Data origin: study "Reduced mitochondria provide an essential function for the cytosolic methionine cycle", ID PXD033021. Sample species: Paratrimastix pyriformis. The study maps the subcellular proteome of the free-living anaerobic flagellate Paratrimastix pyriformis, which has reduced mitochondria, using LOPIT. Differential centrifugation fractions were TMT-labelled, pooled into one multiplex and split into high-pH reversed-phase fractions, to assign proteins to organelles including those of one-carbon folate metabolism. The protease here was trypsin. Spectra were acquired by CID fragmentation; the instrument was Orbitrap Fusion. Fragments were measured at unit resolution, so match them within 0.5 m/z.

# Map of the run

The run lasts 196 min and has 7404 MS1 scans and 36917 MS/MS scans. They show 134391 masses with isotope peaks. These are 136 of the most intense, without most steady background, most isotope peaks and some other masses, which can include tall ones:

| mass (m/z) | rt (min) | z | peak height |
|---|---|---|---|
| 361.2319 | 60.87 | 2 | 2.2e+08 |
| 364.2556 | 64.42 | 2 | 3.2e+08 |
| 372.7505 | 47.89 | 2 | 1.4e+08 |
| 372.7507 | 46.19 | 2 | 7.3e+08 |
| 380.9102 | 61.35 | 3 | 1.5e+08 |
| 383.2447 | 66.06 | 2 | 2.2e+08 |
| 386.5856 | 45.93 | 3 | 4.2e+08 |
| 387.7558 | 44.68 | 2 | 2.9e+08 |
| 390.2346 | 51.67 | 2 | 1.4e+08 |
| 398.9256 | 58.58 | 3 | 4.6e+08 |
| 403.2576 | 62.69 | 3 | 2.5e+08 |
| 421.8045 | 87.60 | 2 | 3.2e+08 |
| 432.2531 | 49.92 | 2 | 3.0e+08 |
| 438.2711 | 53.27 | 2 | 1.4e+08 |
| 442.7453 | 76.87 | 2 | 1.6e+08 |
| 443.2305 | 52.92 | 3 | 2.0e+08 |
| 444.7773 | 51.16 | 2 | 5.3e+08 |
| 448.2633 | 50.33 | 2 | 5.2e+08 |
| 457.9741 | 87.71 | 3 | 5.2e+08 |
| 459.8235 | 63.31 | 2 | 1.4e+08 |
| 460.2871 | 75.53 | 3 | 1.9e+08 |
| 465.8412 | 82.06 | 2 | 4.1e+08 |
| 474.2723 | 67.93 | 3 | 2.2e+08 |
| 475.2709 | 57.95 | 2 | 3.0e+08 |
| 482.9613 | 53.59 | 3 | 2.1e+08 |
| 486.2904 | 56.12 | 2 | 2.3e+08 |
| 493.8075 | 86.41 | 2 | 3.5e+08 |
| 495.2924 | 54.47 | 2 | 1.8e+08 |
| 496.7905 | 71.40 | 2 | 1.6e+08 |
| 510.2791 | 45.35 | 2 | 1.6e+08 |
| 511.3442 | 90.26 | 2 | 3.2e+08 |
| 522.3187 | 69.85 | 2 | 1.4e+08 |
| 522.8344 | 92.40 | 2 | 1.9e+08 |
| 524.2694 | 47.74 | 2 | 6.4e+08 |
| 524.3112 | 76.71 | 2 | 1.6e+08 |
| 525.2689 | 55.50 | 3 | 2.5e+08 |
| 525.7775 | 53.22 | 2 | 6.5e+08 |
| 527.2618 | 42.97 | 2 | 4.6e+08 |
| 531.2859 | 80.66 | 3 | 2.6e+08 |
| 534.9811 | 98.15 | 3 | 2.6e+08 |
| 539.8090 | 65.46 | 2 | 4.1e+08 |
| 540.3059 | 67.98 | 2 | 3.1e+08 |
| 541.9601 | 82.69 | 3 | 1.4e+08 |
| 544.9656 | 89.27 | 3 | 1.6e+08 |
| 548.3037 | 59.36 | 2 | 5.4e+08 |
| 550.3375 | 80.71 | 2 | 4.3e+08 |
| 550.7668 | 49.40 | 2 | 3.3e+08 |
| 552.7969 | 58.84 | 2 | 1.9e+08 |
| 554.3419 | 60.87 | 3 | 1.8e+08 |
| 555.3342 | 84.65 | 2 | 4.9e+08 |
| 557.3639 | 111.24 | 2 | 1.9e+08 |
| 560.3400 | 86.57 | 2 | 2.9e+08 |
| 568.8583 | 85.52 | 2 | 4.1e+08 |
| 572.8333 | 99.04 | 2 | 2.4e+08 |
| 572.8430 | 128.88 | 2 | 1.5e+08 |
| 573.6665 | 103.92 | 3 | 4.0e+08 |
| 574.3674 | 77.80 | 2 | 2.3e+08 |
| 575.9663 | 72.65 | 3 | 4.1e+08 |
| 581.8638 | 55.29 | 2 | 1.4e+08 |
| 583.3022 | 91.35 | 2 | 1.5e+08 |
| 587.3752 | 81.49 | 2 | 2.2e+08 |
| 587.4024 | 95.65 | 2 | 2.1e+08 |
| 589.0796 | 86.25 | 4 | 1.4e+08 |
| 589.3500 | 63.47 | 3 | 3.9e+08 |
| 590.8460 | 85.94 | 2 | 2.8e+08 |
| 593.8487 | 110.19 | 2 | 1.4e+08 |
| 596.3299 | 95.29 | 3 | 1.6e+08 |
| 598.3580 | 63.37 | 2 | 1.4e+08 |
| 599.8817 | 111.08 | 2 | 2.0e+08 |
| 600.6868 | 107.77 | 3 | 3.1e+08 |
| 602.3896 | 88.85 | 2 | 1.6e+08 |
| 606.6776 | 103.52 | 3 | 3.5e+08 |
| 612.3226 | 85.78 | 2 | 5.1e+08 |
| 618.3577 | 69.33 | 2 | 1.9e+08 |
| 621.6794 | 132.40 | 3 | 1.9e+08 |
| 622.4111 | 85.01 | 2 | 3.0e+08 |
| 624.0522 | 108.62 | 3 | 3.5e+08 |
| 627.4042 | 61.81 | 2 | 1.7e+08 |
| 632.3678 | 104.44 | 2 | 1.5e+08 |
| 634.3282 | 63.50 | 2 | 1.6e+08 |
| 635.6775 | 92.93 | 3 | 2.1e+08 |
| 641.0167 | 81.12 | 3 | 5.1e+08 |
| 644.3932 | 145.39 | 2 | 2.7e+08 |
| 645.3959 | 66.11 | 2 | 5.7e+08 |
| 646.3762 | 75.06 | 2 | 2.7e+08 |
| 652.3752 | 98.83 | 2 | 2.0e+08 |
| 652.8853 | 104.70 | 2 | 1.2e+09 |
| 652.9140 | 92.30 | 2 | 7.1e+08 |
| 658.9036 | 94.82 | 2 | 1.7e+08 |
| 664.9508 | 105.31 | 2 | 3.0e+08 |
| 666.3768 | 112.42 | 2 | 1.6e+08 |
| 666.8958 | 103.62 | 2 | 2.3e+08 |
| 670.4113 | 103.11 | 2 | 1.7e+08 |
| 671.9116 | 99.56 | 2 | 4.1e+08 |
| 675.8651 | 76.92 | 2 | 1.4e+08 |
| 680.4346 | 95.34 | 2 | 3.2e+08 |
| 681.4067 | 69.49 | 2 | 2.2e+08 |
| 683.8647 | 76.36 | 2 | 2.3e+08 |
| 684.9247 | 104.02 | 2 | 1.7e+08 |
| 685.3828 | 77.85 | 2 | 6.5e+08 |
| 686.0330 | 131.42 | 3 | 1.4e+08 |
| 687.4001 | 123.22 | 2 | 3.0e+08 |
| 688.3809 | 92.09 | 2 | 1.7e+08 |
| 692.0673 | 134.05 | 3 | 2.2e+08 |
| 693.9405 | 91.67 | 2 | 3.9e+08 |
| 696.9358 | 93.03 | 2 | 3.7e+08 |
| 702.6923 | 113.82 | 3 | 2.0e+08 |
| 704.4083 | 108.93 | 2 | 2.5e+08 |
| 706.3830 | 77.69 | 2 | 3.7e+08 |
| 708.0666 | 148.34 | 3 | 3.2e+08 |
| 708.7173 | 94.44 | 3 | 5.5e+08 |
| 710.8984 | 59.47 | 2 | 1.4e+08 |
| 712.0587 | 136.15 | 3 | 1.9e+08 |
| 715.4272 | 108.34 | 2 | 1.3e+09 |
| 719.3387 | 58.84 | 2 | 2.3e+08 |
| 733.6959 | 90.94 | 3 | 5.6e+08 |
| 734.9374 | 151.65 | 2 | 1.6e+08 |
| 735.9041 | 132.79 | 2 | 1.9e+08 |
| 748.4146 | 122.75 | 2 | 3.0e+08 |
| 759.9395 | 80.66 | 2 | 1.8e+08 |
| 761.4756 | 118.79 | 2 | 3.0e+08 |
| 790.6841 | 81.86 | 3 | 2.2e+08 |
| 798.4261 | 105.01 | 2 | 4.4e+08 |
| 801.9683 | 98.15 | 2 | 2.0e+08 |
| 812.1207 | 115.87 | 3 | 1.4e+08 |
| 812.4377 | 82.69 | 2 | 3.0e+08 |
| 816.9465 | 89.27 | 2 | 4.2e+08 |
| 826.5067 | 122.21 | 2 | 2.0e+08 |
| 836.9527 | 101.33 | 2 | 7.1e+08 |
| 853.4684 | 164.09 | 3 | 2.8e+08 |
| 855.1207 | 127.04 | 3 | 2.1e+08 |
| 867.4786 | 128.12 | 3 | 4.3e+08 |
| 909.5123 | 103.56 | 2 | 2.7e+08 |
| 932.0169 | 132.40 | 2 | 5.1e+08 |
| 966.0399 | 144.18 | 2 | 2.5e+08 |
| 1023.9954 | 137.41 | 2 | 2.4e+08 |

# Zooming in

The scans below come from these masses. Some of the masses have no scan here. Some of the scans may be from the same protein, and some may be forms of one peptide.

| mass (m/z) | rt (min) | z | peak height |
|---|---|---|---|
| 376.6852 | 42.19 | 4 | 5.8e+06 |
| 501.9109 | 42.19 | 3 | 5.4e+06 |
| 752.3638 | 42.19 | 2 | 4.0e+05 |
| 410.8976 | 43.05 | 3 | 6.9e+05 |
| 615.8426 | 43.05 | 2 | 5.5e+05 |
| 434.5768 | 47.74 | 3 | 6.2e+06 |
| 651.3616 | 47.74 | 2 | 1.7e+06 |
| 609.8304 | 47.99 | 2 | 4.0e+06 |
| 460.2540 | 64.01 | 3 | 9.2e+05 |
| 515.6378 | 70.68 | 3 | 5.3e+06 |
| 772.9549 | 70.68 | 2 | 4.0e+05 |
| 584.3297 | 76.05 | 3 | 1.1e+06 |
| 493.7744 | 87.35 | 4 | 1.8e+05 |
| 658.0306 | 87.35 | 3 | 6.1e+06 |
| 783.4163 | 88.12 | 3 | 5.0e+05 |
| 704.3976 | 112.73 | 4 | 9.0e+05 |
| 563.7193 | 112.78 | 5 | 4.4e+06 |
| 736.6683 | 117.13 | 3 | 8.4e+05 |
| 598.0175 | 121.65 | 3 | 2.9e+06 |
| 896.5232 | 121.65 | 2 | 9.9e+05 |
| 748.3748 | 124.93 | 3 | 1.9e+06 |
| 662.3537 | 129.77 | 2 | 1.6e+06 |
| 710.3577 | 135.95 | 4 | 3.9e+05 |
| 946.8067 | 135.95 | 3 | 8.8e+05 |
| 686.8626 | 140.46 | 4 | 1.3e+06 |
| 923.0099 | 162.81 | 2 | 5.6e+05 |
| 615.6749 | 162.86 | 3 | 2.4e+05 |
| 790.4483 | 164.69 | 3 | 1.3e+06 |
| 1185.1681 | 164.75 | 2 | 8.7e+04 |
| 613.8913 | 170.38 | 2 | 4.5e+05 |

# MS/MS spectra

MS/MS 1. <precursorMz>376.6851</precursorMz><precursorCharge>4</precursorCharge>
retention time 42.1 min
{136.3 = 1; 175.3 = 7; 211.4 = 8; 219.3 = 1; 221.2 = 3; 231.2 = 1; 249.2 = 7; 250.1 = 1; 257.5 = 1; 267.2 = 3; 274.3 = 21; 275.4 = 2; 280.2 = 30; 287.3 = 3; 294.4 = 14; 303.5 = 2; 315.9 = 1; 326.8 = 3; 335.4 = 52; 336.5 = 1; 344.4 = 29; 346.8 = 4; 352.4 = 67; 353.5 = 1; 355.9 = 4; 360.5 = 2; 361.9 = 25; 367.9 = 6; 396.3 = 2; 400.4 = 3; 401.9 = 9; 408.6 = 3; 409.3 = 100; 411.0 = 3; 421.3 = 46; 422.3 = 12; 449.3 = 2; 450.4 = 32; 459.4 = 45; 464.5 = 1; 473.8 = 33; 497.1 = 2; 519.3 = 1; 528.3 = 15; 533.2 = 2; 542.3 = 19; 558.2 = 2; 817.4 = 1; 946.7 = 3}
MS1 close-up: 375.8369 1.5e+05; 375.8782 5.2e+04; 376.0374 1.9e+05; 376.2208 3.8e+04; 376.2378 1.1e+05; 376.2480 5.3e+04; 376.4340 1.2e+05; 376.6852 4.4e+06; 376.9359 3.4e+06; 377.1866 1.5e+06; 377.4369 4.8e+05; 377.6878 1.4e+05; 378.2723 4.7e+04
Fragment ions: 175.3 y_1, 274.3 y_2, 421.3 y_3, 211.4 y_3²⁺, 344.4 y_5²⁺, 401.9 y_6²⁺, 459.4 y_7²⁺, 287.3 b_1, 450.4 b_2, 294.4 b_3²⁺, 409.3 b_5²⁺, 946.7 b_6, 473.8 b_6²⁺, 542.3 b_7²⁺, 361.9 b_7³⁺, 335.4 y_5-H2O²⁺, 400.4 b_5-H2O²⁺, 422.3 y_3+i
Likeliest peptide: (tmt)-GYHDDEHFVR
Estimated probability: 99%
Protein: Poly polymerase and DNA-ligase zn-finger region family protein (PAPYR_144, A0ABQ8UUZ7)

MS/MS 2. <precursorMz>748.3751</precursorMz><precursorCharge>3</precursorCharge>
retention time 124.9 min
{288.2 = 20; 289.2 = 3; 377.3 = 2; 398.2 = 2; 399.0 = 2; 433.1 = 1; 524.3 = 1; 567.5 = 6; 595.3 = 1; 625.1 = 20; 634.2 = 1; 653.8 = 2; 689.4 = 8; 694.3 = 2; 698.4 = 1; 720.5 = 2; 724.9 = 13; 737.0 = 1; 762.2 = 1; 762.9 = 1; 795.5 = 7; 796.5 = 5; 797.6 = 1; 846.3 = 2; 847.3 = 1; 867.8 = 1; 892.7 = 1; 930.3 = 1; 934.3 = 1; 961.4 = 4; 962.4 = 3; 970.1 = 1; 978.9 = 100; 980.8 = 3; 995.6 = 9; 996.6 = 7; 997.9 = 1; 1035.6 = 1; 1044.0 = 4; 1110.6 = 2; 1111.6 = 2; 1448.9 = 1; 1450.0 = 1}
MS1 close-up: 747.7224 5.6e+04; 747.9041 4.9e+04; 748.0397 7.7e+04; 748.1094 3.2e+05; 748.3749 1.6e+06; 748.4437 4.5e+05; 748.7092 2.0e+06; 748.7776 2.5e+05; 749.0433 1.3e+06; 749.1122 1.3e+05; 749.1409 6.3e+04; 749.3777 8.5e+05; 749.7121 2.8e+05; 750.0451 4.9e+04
Fragment ions: none made
Likeliest peptide: none found

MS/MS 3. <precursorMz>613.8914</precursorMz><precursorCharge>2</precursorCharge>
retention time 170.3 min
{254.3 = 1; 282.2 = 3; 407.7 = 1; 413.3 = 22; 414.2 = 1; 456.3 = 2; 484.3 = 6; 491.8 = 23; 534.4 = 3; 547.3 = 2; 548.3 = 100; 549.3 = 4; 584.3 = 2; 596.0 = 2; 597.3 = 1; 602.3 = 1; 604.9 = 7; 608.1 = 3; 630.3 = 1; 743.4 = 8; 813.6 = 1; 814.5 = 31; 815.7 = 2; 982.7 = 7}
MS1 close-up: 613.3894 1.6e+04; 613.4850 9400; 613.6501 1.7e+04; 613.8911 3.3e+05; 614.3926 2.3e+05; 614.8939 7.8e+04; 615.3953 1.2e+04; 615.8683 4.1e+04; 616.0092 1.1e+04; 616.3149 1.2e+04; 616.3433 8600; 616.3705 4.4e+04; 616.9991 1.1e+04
Fragment ions: 413.3 y_4, 484.3 y_5, 630.3 b_4, 743.4 b_5, 814.5 b_6, 982.7 b_8, 604.9 prec-H2O²⁺, 414.2 y_4+i, 815.7 b_6+i
Likeliest peptide: (tmt)-VVAMIAPAIL
Estimated probability: 90%
Protein: Fe-hydrogenase (PAPYR_6388, A0ABQ8UFD4)

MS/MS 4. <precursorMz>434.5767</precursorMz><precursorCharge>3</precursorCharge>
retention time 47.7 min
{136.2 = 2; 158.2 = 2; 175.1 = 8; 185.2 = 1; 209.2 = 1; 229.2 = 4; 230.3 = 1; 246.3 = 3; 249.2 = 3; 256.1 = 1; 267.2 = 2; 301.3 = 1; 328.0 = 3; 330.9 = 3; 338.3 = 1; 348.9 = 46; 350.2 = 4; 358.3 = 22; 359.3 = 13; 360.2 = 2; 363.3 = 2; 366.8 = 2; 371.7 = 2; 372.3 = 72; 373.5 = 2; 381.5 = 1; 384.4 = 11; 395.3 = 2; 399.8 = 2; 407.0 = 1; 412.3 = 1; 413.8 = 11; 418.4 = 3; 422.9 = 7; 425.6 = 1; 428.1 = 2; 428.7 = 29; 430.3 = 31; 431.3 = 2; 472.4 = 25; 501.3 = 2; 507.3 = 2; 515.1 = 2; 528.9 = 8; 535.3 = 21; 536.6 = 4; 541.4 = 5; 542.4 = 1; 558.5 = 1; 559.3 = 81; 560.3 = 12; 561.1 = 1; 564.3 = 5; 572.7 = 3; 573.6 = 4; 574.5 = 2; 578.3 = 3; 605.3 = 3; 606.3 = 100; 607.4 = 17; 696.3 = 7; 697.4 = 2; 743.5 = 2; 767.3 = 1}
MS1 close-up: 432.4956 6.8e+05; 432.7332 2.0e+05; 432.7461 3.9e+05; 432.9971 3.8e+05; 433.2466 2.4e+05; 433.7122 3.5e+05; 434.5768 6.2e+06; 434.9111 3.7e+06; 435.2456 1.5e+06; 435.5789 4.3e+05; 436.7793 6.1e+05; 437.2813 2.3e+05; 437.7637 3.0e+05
Fragment ions: 175.1 y_1, 246.3 y_2, 430.3 y_4, 559.3 y_5, 696.3 y_6, 348.9 y_6²⁺, 384.4 y_7²⁺, 535.3 b_3, 606.3 b_4, 472.4 b_7²⁺, 528.9 b_8²⁺, 564.3 b_9²⁺, 229.2 y_2-NH3, 372.3 b_2 or b_5²⁺, 428.7 prec-H2O³⁺, 431.3 y_4+i, 560.3 y_5+i, 607.4 b_4+i, 697.4 y_6+i
Likeliest peptide: (tmt)-AAYAHEALAR
Estimated probability: 99%
Protein: Fe-hydrogenase (PAPYR_6388, A0ABQ8UFD4)

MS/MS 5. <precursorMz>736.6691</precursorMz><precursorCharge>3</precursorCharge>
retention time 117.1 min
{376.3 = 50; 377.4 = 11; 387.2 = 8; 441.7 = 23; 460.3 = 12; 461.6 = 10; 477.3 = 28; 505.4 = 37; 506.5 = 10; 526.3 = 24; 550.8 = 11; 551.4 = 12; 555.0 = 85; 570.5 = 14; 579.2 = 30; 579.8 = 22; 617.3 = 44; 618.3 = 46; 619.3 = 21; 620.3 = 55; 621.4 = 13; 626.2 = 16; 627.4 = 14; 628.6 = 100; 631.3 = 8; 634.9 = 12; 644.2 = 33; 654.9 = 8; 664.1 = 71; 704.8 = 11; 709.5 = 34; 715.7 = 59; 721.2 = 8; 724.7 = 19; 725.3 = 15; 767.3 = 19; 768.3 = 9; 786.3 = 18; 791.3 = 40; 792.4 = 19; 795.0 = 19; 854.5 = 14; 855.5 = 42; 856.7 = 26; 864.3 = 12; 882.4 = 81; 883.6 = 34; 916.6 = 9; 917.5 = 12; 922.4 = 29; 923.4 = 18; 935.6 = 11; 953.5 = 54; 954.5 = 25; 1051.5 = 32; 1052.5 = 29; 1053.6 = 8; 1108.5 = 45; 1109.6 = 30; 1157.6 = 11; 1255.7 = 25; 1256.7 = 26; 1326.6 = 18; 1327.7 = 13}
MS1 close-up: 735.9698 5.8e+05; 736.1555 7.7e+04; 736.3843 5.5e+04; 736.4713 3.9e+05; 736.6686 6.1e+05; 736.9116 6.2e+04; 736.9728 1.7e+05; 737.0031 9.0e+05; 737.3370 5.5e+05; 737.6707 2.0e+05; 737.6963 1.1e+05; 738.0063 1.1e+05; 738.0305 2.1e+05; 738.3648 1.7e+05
Fragment ions: 376.3 y_1, 505.4 y_2, 620.3 y_3, 767.3 y_4, 882.4 y_5, 441.7 y_5²⁺, 953.5 y_6, 477.3 y_6²⁺, 550.8 y_7²⁺, 1157.6 y_8, 579.2 y_8²⁺, 644.2 y_9²⁺, 709.5 y_10²⁺, 460.3 b_2, 791.3 b_5, 922.4 b_6, 1051.5 b_7, 526.3 b_7²⁺, 1108.5 b_8, 555.0 b_8²⁺, 1255.7 b_9, 628.6 b_9²⁺, 1326.6 b_10, 664.1 b_10²⁺, 721.2 b_11²⁺, 795.0 b_12²⁺, 654.9 b_10-H2O²⁺, 377.4 y_1+i, 506.5 y_2+i, 621.4 y_3+i, 768.3 y_4+i, 792.4 b_5+i, 883.6 y_5+i, 923.4 b_6+i, 954.5 y_6+i, 1109.6 b_8+i, 1327.7 b_10+i
Likeliest peptide: (tmt)-DDPSFMEGFADM(ox)DEK(tmt)
Estimated probability: 99%
Protein: Poly polymerase and DNA-ligase zn-finger region family protein (PAPYR_144, A0ABQ8UUZ7)

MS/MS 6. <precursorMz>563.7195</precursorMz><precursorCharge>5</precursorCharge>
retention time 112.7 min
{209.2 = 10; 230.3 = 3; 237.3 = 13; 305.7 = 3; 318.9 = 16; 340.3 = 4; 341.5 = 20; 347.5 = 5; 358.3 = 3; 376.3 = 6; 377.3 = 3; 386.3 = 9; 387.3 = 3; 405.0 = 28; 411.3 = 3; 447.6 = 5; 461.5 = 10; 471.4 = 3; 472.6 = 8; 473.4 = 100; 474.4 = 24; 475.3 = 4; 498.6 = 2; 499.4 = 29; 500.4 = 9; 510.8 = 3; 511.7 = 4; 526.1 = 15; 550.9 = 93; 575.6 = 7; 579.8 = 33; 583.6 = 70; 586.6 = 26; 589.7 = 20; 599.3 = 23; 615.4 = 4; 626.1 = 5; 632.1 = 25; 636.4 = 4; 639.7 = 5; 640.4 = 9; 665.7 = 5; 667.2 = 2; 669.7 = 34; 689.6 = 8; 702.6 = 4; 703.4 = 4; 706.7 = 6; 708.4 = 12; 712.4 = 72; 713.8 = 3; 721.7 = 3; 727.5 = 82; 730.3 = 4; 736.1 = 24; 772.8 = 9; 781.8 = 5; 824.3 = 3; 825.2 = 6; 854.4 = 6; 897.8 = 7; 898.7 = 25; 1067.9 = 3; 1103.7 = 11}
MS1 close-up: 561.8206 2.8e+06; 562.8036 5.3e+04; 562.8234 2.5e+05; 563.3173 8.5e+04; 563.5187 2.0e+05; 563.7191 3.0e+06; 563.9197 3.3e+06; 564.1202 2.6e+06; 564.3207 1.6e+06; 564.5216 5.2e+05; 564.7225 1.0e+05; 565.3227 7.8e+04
Fragment ions: 376.3 y_1, 473.4 y_2, 237.3 y_2²⁺, 305.7 y_3²⁺, 341.5 y_4²⁺, 510.8 y_7²⁺, 550.9 y_12³⁺, 708.4 y_16³⁺, 727.5 y_17³⁺, 772.8 y_18³⁺, 386.3 b_2, 499.4 b_3, 636.4 b_4, 318.9 b_4²⁺, 405.0 b_6²⁺, 461.5 b_7²⁺, 526.1 b_8²⁺, 583.6 b_9²⁺, 689.6 b_11²⁺, 599.3 b_14³⁺, 1067.9 b_17²⁺, 712.4 b_17³⁺, 736.1 b_18³⁺, 471.4 a_3, 387.3 b_2+i, 474.4 y_2+i, 500.4 b_3+i
Likeliest peptide: (tmt)-GVIHGDLEDIVNRFPIEAHPK(tmt)
Estimated probability: 99%
Protein: Fe-hydrogenase (PAPYR_6388, A0ABQ8UFD4)

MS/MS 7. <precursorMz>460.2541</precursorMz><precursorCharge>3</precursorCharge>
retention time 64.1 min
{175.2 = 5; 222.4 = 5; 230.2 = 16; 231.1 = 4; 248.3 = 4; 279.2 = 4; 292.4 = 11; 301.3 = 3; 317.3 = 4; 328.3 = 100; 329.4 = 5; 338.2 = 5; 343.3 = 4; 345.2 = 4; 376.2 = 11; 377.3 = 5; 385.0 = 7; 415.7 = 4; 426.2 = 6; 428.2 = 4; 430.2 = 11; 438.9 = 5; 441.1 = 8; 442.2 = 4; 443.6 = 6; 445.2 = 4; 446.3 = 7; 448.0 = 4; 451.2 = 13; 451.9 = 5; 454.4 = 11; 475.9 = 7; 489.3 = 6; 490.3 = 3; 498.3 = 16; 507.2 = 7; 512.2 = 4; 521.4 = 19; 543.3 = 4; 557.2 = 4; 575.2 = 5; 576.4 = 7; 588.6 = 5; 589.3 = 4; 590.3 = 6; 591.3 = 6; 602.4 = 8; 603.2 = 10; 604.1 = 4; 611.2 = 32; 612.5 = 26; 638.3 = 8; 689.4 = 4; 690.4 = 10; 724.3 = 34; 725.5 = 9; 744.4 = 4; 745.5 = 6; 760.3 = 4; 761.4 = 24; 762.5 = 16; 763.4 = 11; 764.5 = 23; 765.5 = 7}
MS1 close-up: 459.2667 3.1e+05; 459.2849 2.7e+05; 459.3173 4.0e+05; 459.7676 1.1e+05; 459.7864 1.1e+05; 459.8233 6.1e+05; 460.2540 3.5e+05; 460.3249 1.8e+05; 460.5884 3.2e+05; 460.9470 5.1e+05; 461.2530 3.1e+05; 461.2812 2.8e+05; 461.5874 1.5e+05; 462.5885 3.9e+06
Fragment ions: 175.2 y_1, 338.2 y_2, 498.3 y_3, 611.2 y_4, 724.3 y_5, 328.3 b_4²⁺, 521.4 b_7²⁺, 603.2 b_8²⁺, 376.2 b_5-NH3²⁺ or b_5-H2O²⁺, 454.4 prec-H2O³⁺, 725.5 y_5+i
Likeliest peptide: (tmt)-GRPDLLC(cam)YR
Estimated probability: 99%
Protein: Dynein regulatory complex subunit 7 (PAPYR_1089, A0ABQ8UTJ0)

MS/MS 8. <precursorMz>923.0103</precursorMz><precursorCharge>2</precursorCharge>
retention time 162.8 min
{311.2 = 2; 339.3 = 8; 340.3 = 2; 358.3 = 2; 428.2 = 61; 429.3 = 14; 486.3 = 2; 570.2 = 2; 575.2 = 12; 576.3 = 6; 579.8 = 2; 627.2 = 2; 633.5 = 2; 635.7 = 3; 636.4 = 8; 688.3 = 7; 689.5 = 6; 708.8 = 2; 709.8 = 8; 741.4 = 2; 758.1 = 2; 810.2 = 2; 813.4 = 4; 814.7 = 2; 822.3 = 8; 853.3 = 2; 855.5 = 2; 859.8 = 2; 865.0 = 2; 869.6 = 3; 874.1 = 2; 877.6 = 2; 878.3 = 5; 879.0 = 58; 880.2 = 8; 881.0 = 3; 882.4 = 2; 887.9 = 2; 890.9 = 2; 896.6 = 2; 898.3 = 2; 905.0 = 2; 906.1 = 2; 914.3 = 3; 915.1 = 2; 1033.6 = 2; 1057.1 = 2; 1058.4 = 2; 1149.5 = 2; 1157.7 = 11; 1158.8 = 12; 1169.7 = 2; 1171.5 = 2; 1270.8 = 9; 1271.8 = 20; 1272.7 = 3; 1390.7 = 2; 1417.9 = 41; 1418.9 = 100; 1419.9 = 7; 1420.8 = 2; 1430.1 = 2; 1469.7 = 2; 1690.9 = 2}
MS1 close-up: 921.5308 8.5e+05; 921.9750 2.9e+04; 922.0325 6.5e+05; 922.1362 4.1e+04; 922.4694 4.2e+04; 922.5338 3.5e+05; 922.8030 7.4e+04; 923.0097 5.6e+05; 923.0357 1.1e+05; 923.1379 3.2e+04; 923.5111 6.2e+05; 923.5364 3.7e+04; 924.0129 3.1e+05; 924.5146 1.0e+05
Fragment ions: 428.2 y_4, 575.2 y_5, 688.3 y_6, 358.3 b_1, 813.4 b_5, 1157.7 b_9, 1270.8 b_10, 1417.9 b_11, 1271.8 y_12-H2O, 429.3 y_4+i, 576.3 y_5+i
Likeliest peptide: (tmt)-QPTAWTGSVLFPQIA
Estimated probability: 99%
Protein: Fe-hydrogenase (PAPYR_6388, A0ABQ8UFD4)

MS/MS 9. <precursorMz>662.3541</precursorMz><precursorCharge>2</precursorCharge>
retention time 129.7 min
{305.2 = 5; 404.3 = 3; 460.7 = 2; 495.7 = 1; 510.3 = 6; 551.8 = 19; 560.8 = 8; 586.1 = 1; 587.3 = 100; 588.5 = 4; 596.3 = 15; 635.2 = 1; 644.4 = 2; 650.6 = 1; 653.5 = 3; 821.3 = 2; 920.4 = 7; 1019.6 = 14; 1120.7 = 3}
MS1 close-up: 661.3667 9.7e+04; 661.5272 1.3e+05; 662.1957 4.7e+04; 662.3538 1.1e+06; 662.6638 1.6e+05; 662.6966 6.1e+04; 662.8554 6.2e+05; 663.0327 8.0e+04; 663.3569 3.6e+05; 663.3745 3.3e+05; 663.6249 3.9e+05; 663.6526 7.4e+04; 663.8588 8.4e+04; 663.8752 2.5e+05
Fragment ions: 305.2 y_3, 404.3 y_4, 920.4 b_6, 1019.6 b_7, 1120.7 b_8, 653.5 prec-H2O²⁺
Likeliest peptide: (tmt)-DTIDFVVTAN
Estimated probability: 90%
Protein: Fe-hydrogenase (PAPYR_6388, A0ABQ8UFD4)

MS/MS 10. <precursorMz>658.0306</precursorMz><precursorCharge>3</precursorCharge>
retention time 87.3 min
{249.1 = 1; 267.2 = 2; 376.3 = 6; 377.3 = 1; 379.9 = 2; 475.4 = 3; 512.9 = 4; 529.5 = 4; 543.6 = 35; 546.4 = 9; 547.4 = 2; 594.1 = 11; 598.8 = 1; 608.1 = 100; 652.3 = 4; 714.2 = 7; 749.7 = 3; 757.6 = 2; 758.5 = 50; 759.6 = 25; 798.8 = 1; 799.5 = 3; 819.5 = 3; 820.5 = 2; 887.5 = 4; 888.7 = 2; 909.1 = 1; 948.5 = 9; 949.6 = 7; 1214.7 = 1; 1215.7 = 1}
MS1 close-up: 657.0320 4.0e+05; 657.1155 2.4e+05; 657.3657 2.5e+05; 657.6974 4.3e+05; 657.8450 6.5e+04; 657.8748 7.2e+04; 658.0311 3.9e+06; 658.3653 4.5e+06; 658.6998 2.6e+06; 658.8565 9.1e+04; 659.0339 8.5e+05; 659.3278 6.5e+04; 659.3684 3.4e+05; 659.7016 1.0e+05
Fragment ions: 376.3 y_1, 475.4 y_2, 546.4 y_3, 758.5 y_5, 887.5 y_6, 512.9 y_7²⁺, 819.5 b_5, 948.5 b_6, 543.6 b_7²⁺, 1214.7 b_8, 608.1 b_8²⁺, 714.2 b_10²⁺, 749.7 b_11²⁺, 529.5 y_3-NH3, 652.3 prec-H2O³⁺, 377.3 y_1+i, 547.4 y_3+i, 759.6 y_5+i, 820.5 b_5+i
Likeliest peptide: (tmt)-ELALYEHEPDAVK(tmt)
Estimated probability: 99%
Protein: L-amino acid N-acyltransferase YncA (PAPYR_802, A0ABQ8UUH9)

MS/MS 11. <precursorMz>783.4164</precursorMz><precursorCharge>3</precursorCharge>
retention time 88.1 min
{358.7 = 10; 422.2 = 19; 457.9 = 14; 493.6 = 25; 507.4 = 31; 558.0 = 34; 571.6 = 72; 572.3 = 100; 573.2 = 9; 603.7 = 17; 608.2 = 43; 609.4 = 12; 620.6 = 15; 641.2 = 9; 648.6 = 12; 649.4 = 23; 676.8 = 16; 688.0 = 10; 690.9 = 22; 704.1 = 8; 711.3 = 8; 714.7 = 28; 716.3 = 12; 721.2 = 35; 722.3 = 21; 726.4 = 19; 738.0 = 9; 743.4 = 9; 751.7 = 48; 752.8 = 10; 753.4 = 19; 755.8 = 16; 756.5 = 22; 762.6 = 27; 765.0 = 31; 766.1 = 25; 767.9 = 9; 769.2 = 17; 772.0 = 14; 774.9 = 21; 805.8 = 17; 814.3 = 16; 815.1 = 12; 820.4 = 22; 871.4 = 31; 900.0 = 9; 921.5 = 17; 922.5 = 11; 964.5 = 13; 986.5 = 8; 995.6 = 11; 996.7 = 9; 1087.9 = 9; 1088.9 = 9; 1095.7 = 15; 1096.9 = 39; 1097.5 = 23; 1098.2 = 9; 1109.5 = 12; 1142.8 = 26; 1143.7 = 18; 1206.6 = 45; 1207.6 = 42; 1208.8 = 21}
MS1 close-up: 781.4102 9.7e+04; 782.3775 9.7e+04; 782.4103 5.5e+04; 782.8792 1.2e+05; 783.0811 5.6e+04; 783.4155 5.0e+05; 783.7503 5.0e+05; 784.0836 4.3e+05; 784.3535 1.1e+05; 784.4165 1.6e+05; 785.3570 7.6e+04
Fragment ions: 422.2 y_3, 608.2 y_5, 721.2 y_6, 820.4 y_7, 921.5 y_8, 1109.5 y_10, 1206.6 y_11, 603.7 y_11²⁺, 457.9 b_4²⁺, 507.4 b_5²⁺, 1142.8 b_6, 572.3 b_6²⁺, 620.6 b_7²⁺, 714.7 b_9²⁺, 765.0 b_10²⁺, 871.4 b_12²⁺, 964.5 b_14²⁺, 995.6 y_16²⁺ or b_5-H2O, 609.4 y_5+i, 722.3 y_6+i, 922.5 y_8+i, 1143.7 b_6+i, 1207.6 y_11+i
Likeliest peptide: (tmt)-EK(tmt)PTVQ(deam)PGMTVLGESC(cam)R
Estimated probability: 98%
Protein: Fe-hydrogenase (PAPYR_6388, A0ABQ8UFD4)

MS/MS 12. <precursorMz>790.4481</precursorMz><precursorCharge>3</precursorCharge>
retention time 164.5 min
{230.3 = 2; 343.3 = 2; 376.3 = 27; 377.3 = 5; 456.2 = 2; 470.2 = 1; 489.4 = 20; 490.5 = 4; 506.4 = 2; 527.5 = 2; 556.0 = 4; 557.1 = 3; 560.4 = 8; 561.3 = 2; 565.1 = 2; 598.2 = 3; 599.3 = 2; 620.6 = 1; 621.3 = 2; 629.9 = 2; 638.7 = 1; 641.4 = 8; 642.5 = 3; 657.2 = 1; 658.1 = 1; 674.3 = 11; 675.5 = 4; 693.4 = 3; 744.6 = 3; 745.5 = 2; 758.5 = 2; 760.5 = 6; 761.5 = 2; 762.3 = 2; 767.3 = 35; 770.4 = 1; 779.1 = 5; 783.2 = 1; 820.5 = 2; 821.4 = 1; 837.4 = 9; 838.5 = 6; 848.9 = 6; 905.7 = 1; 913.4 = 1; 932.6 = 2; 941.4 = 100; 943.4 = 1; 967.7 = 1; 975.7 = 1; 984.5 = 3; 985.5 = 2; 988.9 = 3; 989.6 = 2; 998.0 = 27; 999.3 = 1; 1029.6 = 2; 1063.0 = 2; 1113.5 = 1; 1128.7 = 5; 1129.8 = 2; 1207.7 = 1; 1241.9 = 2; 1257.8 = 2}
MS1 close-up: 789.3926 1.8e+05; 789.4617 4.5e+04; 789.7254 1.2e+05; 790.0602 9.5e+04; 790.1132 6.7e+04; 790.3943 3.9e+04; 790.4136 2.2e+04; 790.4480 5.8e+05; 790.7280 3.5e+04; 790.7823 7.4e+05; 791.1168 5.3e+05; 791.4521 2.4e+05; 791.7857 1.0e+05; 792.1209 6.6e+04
Fragment ions: 376.3 y_1, 489.4 y_2, 560.4 y_3, 674.3 y_4, 837.4 y_5, 984.5 y_6, 456.2 b_2, 527.5 b_3, 641.4 b_4, 1029.6 b_8, 1128.7 b_9, 693.4 b_11²⁺, 767.3 b_12²⁺, 941.4 b_15²⁺, 998.0 b_16²⁺, 506.4 b_8-H2O²⁺, 556.0 b_9-H2O²⁺, 760.5 a_5, 377.3 y_1+i, 490.5 y_2+i, 561.3 y_3+i, 642.5 b_4+i, 675.5 y_4+i, 838.5 y_5+i, 985.5 y_6+i, 1129.8 b_9+i
Likeliest peptide: (tmt)-ILANFPGSVEQFYNALK(tmt)
Estimated probability: 99%
Protein: Fe-hydrogenase (PAPYR_6388, A0ABQ8UFD4)

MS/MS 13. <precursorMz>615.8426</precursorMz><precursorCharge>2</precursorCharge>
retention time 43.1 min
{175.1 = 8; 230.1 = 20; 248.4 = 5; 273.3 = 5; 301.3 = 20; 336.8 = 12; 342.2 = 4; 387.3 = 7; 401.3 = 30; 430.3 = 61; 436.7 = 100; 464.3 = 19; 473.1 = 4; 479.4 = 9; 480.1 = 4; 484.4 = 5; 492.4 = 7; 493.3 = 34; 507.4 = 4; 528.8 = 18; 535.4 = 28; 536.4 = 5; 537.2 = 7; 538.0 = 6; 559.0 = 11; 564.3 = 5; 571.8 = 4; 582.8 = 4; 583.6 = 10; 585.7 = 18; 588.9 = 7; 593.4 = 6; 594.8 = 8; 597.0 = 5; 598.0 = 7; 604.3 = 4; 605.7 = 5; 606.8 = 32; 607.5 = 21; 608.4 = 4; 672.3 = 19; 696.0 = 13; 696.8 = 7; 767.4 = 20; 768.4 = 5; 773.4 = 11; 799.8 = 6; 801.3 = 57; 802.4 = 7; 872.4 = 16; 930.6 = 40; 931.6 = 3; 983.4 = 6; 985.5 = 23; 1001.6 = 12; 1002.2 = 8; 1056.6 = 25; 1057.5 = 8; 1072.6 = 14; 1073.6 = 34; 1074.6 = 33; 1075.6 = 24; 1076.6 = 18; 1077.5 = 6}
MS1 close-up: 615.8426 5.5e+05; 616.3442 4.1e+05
Compared with scan 4, this peptide measures about 71.04 Da lighter. Shared peaks include that scan's y_1 and y_4. Shifted by that mass, divided by the ion's charge: that scan's b_3 to 464.3 (b_2 here), b_4 to 535.4 (b_3 here), b_7²⁺ to 436.7 (b_6²⁺ here), b_8²⁺ to 493.3 (b_7²⁺ here), b_9²⁺ to 528.8 (b_8²⁺ here).
Fragment ions: 175.1 y_1, 430.3 y_4, 767.4 y_7, 930.6 y_8, 301.3 b_1, 464.3 b_2, 535.4 b_3, 672.3 b_4, 336.8 b_4²⁺, 801.3 b_5, 401.3 b_5²⁺, 872.4 b_6, 436.7 b_6²⁺, 985.5 b_7, 493.3 b_7²⁺, 1056.6 b_8, 528.8 b_8²⁺, 342.2 y_3-NH3, 273.3 a_1, 507.4 a_3, 773.4 a_5, 606.8 prec-H2O²⁺, 536.4 b_3+i, 768.4 y_7+i, 802.4 b_5+i, 931.6 y_8+i, 1057.5 b_8+i
Likeliest peptide: (tmt)-AYAHEALAR
Estimated probability: 99%
Protein: Fe-hydrogenase (PAPYR_6388, A0ABQ8UFD4)

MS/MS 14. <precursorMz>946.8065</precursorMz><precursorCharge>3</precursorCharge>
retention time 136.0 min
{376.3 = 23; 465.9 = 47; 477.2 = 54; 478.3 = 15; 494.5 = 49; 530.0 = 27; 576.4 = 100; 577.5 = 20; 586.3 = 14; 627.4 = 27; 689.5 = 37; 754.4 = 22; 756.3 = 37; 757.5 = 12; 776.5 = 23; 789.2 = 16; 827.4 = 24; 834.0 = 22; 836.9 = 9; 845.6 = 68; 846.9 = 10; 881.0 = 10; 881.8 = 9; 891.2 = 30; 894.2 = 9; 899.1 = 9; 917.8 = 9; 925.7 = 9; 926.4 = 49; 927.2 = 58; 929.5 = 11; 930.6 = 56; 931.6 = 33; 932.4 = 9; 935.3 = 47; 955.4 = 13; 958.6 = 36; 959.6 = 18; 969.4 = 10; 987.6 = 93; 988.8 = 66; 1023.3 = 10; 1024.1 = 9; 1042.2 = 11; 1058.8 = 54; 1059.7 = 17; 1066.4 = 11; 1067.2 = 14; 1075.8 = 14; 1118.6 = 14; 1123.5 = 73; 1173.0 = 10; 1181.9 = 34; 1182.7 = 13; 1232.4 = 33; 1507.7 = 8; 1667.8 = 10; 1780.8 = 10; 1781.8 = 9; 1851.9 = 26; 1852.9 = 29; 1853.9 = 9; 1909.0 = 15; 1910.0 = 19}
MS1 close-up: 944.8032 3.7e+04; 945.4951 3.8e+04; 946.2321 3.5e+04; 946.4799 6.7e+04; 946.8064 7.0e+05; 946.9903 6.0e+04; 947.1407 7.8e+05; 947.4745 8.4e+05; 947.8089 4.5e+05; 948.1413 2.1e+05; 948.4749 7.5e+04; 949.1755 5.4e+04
Fragment ions: 376.3 y_1, 477.2 y_2, 576.4 y_3, 689.5 y_4, 776.5 y_5, 930.6 y_7, 465.9 y_7²⁺, 987.6 y_8, 494.5 y_8²⁺, 1058.8 y_9, 530.0 y_9²⁺, 586.3 y_10²⁺, 1042.2 y_18²⁺, 627.4 b_4, 756.3 b_5, 827.4 b_6, 958.6 b_7, 1118.6 b_8, 1507.7 b_12, 754.4 b_12²⁺, 1667.8 b_13, 1780.8 b_14, 891.2 b_14²⁺, 1851.9 b_15, 926.4 b_15²⁺, 1909.0 b_16, 955.4 b_16²⁺, 1075.8 b_19²⁺, 1181.9 b_21²⁺, 1232.4 b_22²⁺, 478.3 y_2+i, 577.5 y_3+i, 757.5 b_5+i, 931.6 y_7+i, 959.6 b_7+i, 988.8 y_8+i, 1059.7 y_9+i, 1781.8 b_14+i, 1852.9 b_15+i, 1910.0 b_16+i
Likeliest peptide: (tmt)-GNLLEAMC(cam)C(cam)DGGC(cam)IAGPGSIVTK(tmt)
Estimated probability: 99%
Protein: Fe-hydrogenase (PAPYR_6388, A0ABQ8UFD4)

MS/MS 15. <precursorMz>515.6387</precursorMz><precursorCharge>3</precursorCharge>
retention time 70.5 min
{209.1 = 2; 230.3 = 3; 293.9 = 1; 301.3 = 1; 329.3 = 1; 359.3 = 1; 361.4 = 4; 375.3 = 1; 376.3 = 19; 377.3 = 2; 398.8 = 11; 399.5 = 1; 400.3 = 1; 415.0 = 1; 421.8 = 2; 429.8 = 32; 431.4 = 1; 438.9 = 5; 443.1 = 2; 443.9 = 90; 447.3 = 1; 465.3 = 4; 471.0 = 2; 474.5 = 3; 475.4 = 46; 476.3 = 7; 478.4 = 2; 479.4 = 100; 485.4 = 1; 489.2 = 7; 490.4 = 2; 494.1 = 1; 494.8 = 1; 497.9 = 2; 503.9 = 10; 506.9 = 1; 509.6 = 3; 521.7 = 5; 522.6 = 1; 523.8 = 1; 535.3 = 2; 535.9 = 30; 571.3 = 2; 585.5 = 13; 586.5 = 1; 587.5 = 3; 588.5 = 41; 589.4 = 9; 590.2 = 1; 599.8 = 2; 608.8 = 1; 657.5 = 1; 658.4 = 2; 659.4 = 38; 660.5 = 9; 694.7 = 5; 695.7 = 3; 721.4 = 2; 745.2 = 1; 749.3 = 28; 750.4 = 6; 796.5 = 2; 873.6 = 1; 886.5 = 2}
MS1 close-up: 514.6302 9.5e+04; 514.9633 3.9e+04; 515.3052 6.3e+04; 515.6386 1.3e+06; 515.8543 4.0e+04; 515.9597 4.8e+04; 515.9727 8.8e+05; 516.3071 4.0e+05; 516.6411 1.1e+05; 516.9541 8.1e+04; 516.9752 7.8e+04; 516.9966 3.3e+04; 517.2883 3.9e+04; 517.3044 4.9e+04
Fragment ions: 376.3 y_1, 475.4 y_2, 588.5 y_3, 659.4 y_4, 796.5 y_5, 398.8 y_5²⁺, 489.2 b_2, 749.3 b_4, 443.9 b_5²⁺, 479.4 b_6²⁺, 535.9 b_7²⁺, 585.5 b_8²⁺, 571.3 y_3-NH3, 377.3 y_1+i, 476.3 y_2+i, 490.4 b_2+i, 589.4 y_3+i, 660.5 y_4+i, 750.4 b_4+i
Likeliest peptide: (tmt)-VC(cam)PYHAIVK(tmt)
Estimated probability: 99%
Protein: Fe-hydrogenase (PAPYR_6388, A0ABQ8UFD4)

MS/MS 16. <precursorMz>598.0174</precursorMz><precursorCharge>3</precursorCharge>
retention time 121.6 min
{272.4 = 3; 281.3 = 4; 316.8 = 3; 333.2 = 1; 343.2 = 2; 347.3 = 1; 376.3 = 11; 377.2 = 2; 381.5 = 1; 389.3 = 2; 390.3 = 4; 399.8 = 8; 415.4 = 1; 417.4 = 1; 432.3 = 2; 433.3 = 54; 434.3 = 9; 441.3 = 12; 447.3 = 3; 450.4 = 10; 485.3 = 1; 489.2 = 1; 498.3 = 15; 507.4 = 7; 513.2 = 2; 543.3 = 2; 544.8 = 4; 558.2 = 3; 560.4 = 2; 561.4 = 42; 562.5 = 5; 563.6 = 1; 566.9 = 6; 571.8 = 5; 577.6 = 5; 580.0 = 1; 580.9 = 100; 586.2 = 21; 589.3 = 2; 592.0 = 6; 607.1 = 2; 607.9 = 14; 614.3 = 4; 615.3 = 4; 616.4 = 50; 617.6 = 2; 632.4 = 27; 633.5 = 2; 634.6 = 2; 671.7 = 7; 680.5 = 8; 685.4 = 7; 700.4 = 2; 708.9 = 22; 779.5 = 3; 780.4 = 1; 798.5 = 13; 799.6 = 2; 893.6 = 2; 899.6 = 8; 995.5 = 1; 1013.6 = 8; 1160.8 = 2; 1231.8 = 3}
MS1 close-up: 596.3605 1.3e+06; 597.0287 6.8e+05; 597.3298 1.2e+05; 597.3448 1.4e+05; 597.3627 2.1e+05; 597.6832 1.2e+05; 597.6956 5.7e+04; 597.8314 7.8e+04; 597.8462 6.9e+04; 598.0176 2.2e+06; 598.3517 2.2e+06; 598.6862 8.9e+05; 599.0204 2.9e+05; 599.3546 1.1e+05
Fragment ions: 376.3 y_1, 433.3 y_2, 561.4 y_3, 281.3 y_3²⁺, 632.4 y_4, 316.8 y_4²⁺, 779.5 y_5, 390.3 y_5²⁺, 893.6 y_6, 447.3 y_6²⁺, 343.2 b_1, 485.3 b_3, 685.4 b_5, 798.5 b_6, 399.8 b_6²⁺, 899.6 b_7, 450.4 b_7²⁺, 1013.6 b_8, 507.4 b_8²⁺, 580.9 b_9²⁺, 1231.8 b_10, 616.4 b_10²⁺, 680.5 b_11²⁺, 708.9 b_12²⁺, 615.3 y_4-NH3, 441.3 b_7-H2O²⁺, 571.8 b_9-H2O²⁺, 377.2 y_1+i, 434.3 y_2+i, 562.5 y_3+i, 633.5 y_4+i, 780.4 y_5+i, 799.6 b_6+i
Likeliest peptide: (tmt)-LAAEALTNFAQGK(tmt)
Estimated probability: 99%
Protein: L-amino acid N-acyltransferase YncA (PAPYR_802, A0ABQ8UUH9)

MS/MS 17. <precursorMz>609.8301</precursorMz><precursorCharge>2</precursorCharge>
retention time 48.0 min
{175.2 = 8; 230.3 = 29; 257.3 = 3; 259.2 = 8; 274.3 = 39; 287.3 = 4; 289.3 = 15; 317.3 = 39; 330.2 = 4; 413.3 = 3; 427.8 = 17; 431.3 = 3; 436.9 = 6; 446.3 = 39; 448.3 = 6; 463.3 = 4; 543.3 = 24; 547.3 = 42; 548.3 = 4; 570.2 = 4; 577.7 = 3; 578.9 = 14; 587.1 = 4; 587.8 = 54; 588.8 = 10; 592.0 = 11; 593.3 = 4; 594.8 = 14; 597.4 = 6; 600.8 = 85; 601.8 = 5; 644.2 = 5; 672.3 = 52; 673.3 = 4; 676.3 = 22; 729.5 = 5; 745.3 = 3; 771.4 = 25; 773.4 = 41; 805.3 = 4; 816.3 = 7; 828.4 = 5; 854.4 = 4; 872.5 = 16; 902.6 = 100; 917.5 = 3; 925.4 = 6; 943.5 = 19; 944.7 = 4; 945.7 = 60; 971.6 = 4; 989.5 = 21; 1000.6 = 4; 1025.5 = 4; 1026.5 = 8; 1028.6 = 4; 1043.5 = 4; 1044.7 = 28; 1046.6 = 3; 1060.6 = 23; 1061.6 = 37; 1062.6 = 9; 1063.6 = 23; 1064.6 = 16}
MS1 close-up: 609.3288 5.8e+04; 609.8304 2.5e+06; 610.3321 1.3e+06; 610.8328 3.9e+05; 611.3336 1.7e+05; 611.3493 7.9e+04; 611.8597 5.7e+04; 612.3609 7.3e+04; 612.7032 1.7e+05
Fragment ions: 175.2 y_1, 274.3 y_2, 672.3 y_6, 773.4 y_7, 446.3 b_2, 547.3 b_3, 644.2 b_4, 745.3 b_5, 816.3 b_6, 945.7 b_7, 1044.7 b_8, 257.3 y_2-NH3, 1026.5 b_8-H2O, 917.5 a_7, 600.8 prec-H2O²⁺, 548.3 b_3+i, 673.3 y_6+i
Likeliest peptide: (tmt)-TDTPTAEVR
Estimated probability: 99%
Protein: ZZ-type domain-containing protein (PAPYR_4096, A0ABQ8UQT6)

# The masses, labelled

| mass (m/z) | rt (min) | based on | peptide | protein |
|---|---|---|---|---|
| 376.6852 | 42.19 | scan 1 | (tmt)-GYHDDEHFVR | Poly polymerase and DNA-ligase zn-finger region family protein (A0ABQ8UUZ7) |
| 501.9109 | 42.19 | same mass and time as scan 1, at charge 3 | (tmt)-GYHDDEHFVR | Poly polymerase and DNA-ligase zn-finger region family protein (A0ABQ8UUZ7) |
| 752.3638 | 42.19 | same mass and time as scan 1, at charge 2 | (tmt)-GYHDDEHFVR | Poly polymerase and DNA-ligase zn-finger region family protein (A0ABQ8UUZ7) |
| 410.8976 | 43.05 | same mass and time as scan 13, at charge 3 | (tmt)-AYAHEALAR | Fe-hydrogenase (A0ABQ8UFD4) |
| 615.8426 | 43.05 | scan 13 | (tmt)-AYAHEALAR | Fe-hydrogenase (A0ABQ8UFD4) |
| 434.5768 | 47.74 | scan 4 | (tmt)-AAYAHEALAR | Fe-hydrogenase (A0ABQ8UFD4) |
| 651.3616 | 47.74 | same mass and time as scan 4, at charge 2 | (tmt)-AAYAHEALAR | Fe-hydrogenase (A0ABQ8UFD4) |
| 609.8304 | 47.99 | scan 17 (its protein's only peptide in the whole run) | (tmt)-TDTPTAEVR | ZZ-type domain-containing protein (A0ABQ8UQT6) (rests on one peptide) |
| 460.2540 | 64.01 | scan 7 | (tmt)-GRPDLLC(cam)YR | Dynein regulatory complex subunit 7 (A0ABQ8UTJ0) |
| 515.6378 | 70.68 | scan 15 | (tmt)-VC(cam)PYHAIVK(tmt) | Fe-hydrogenase (A0ABQ8UFD4) |
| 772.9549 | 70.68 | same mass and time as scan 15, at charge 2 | (tmt)-VC(cam)PYHAIVK(tmt) | Fe-hydrogenase (A0ABQ8UFD4) |
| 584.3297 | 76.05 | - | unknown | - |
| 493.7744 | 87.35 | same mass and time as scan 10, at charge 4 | (tmt)-ELALYEHEPDAVK(tmt) | L-amino acid N-acyltransferase YncA (A0ABQ8UUH9) |
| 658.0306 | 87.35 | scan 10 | (tmt)-ELALYEHEPDAVK(tmt) | L-amino acid N-acyltransferase YncA (A0ABQ8UUH9) |
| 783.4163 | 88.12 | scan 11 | (tmt)-EK(tmt)PTVQ(deam)PGMTVLGESC(cam)R | Fe-hydrogenase (A0ABQ8UFD4) |
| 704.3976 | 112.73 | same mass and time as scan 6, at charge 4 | (tmt)-GVIHGDLEDIVNRFPIEAHPK(tmt) | Fe-hydrogenase (A0ABQ8UFD4) |
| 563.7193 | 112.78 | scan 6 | (tmt)-GVIHGDLEDIVNRFPIEAHPK(tmt) | Fe-hydrogenase (A0ABQ8UFD4) |
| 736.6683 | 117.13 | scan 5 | (tmt)-DDPSFMEGFADM(ox)DEK(tmt) | Poly polymerase and DNA-ligase zn-finger region family protein (A0ABQ8UUZ7) |
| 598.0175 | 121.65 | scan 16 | (tmt)-LAAEALTNFAQGK(tmt) | L-amino acid N-acyltransferase YncA (A0ABQ8UUH9) |
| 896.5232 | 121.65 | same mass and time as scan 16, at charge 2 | (tmt)-LAAEALTNFAQGK(tmt) | L-amino acid N-acyltransferase YncA (A0ABQ8UUH9) |
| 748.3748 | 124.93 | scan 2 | unknown | - |
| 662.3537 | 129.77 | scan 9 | (tmt)-DTIDFVVTAN | Fe-hydrogenase (A0ABQ8UFD4) |
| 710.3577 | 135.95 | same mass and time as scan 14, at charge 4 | (tmt)-GNLLEAMC(cam)C(cam)DGGC(cam)IAGPGSIVTK(tmt) | Fe-hydrogenase (A0ABQ8UFD4) |
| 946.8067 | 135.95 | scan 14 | (tmt)-GNLLEAMC(cam)C(cam)DGGC(cam)IAGPGSIVTK(tmt) | Fe-hydrogenase (A0ABQ8UFD4) |
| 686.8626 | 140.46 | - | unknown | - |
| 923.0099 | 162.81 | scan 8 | (tmt)-QPTAWTGSVLFPQIA | Fe-hydrogenase (A0ABQ8UFD4) |
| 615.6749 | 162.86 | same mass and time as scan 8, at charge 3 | (tmt)-QPTAWTGSVLFPQIA | Fe-hydrogenase (A0ABQ8UFD4) |
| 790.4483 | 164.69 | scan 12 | (tmt)-ILANFPGSVEQFYNALK(tmt) | Fe-hydrogenase (A0ABQ8UFD4) |
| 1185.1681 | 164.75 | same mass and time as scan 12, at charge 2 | (tmt)-ILANFPGSVEQFYNALK(tmt) | Fe-hydrogenase (A0ABQ8UFD4) |
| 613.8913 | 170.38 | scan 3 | (tmt)-VVAMIAPAIL | Fe-hydrogenase (A0ABQ8UFD4) |

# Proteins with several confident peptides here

- Scans 1 and 5: 2 peptides of Poly polymerase and DNA-ligase zn-finger region family protein (PAPYR_144, A0ABQ8UUZ7). These scans cover residues 59-73 and 210-219 of its 260 residues.
- Scans 3, 4, 6, 8, 9, 11, 12, 13, 14 and 15: 10 peptides of Fe-hydrogenase (PAPYR_6388, A0ABQ8UFD4). These scans cover residues 42-62, 102-128, 181-189, 252-276, 377-386, 402-416 and 527-549 of its 626 residues.
- Scans 10 and 16: 2 peptides of L-amino acid N-acyltransferase YncA (PAPYR_802, A0ABQ8UUH9). These scans cover residues 41-53 and 172-184 of its 192 residues.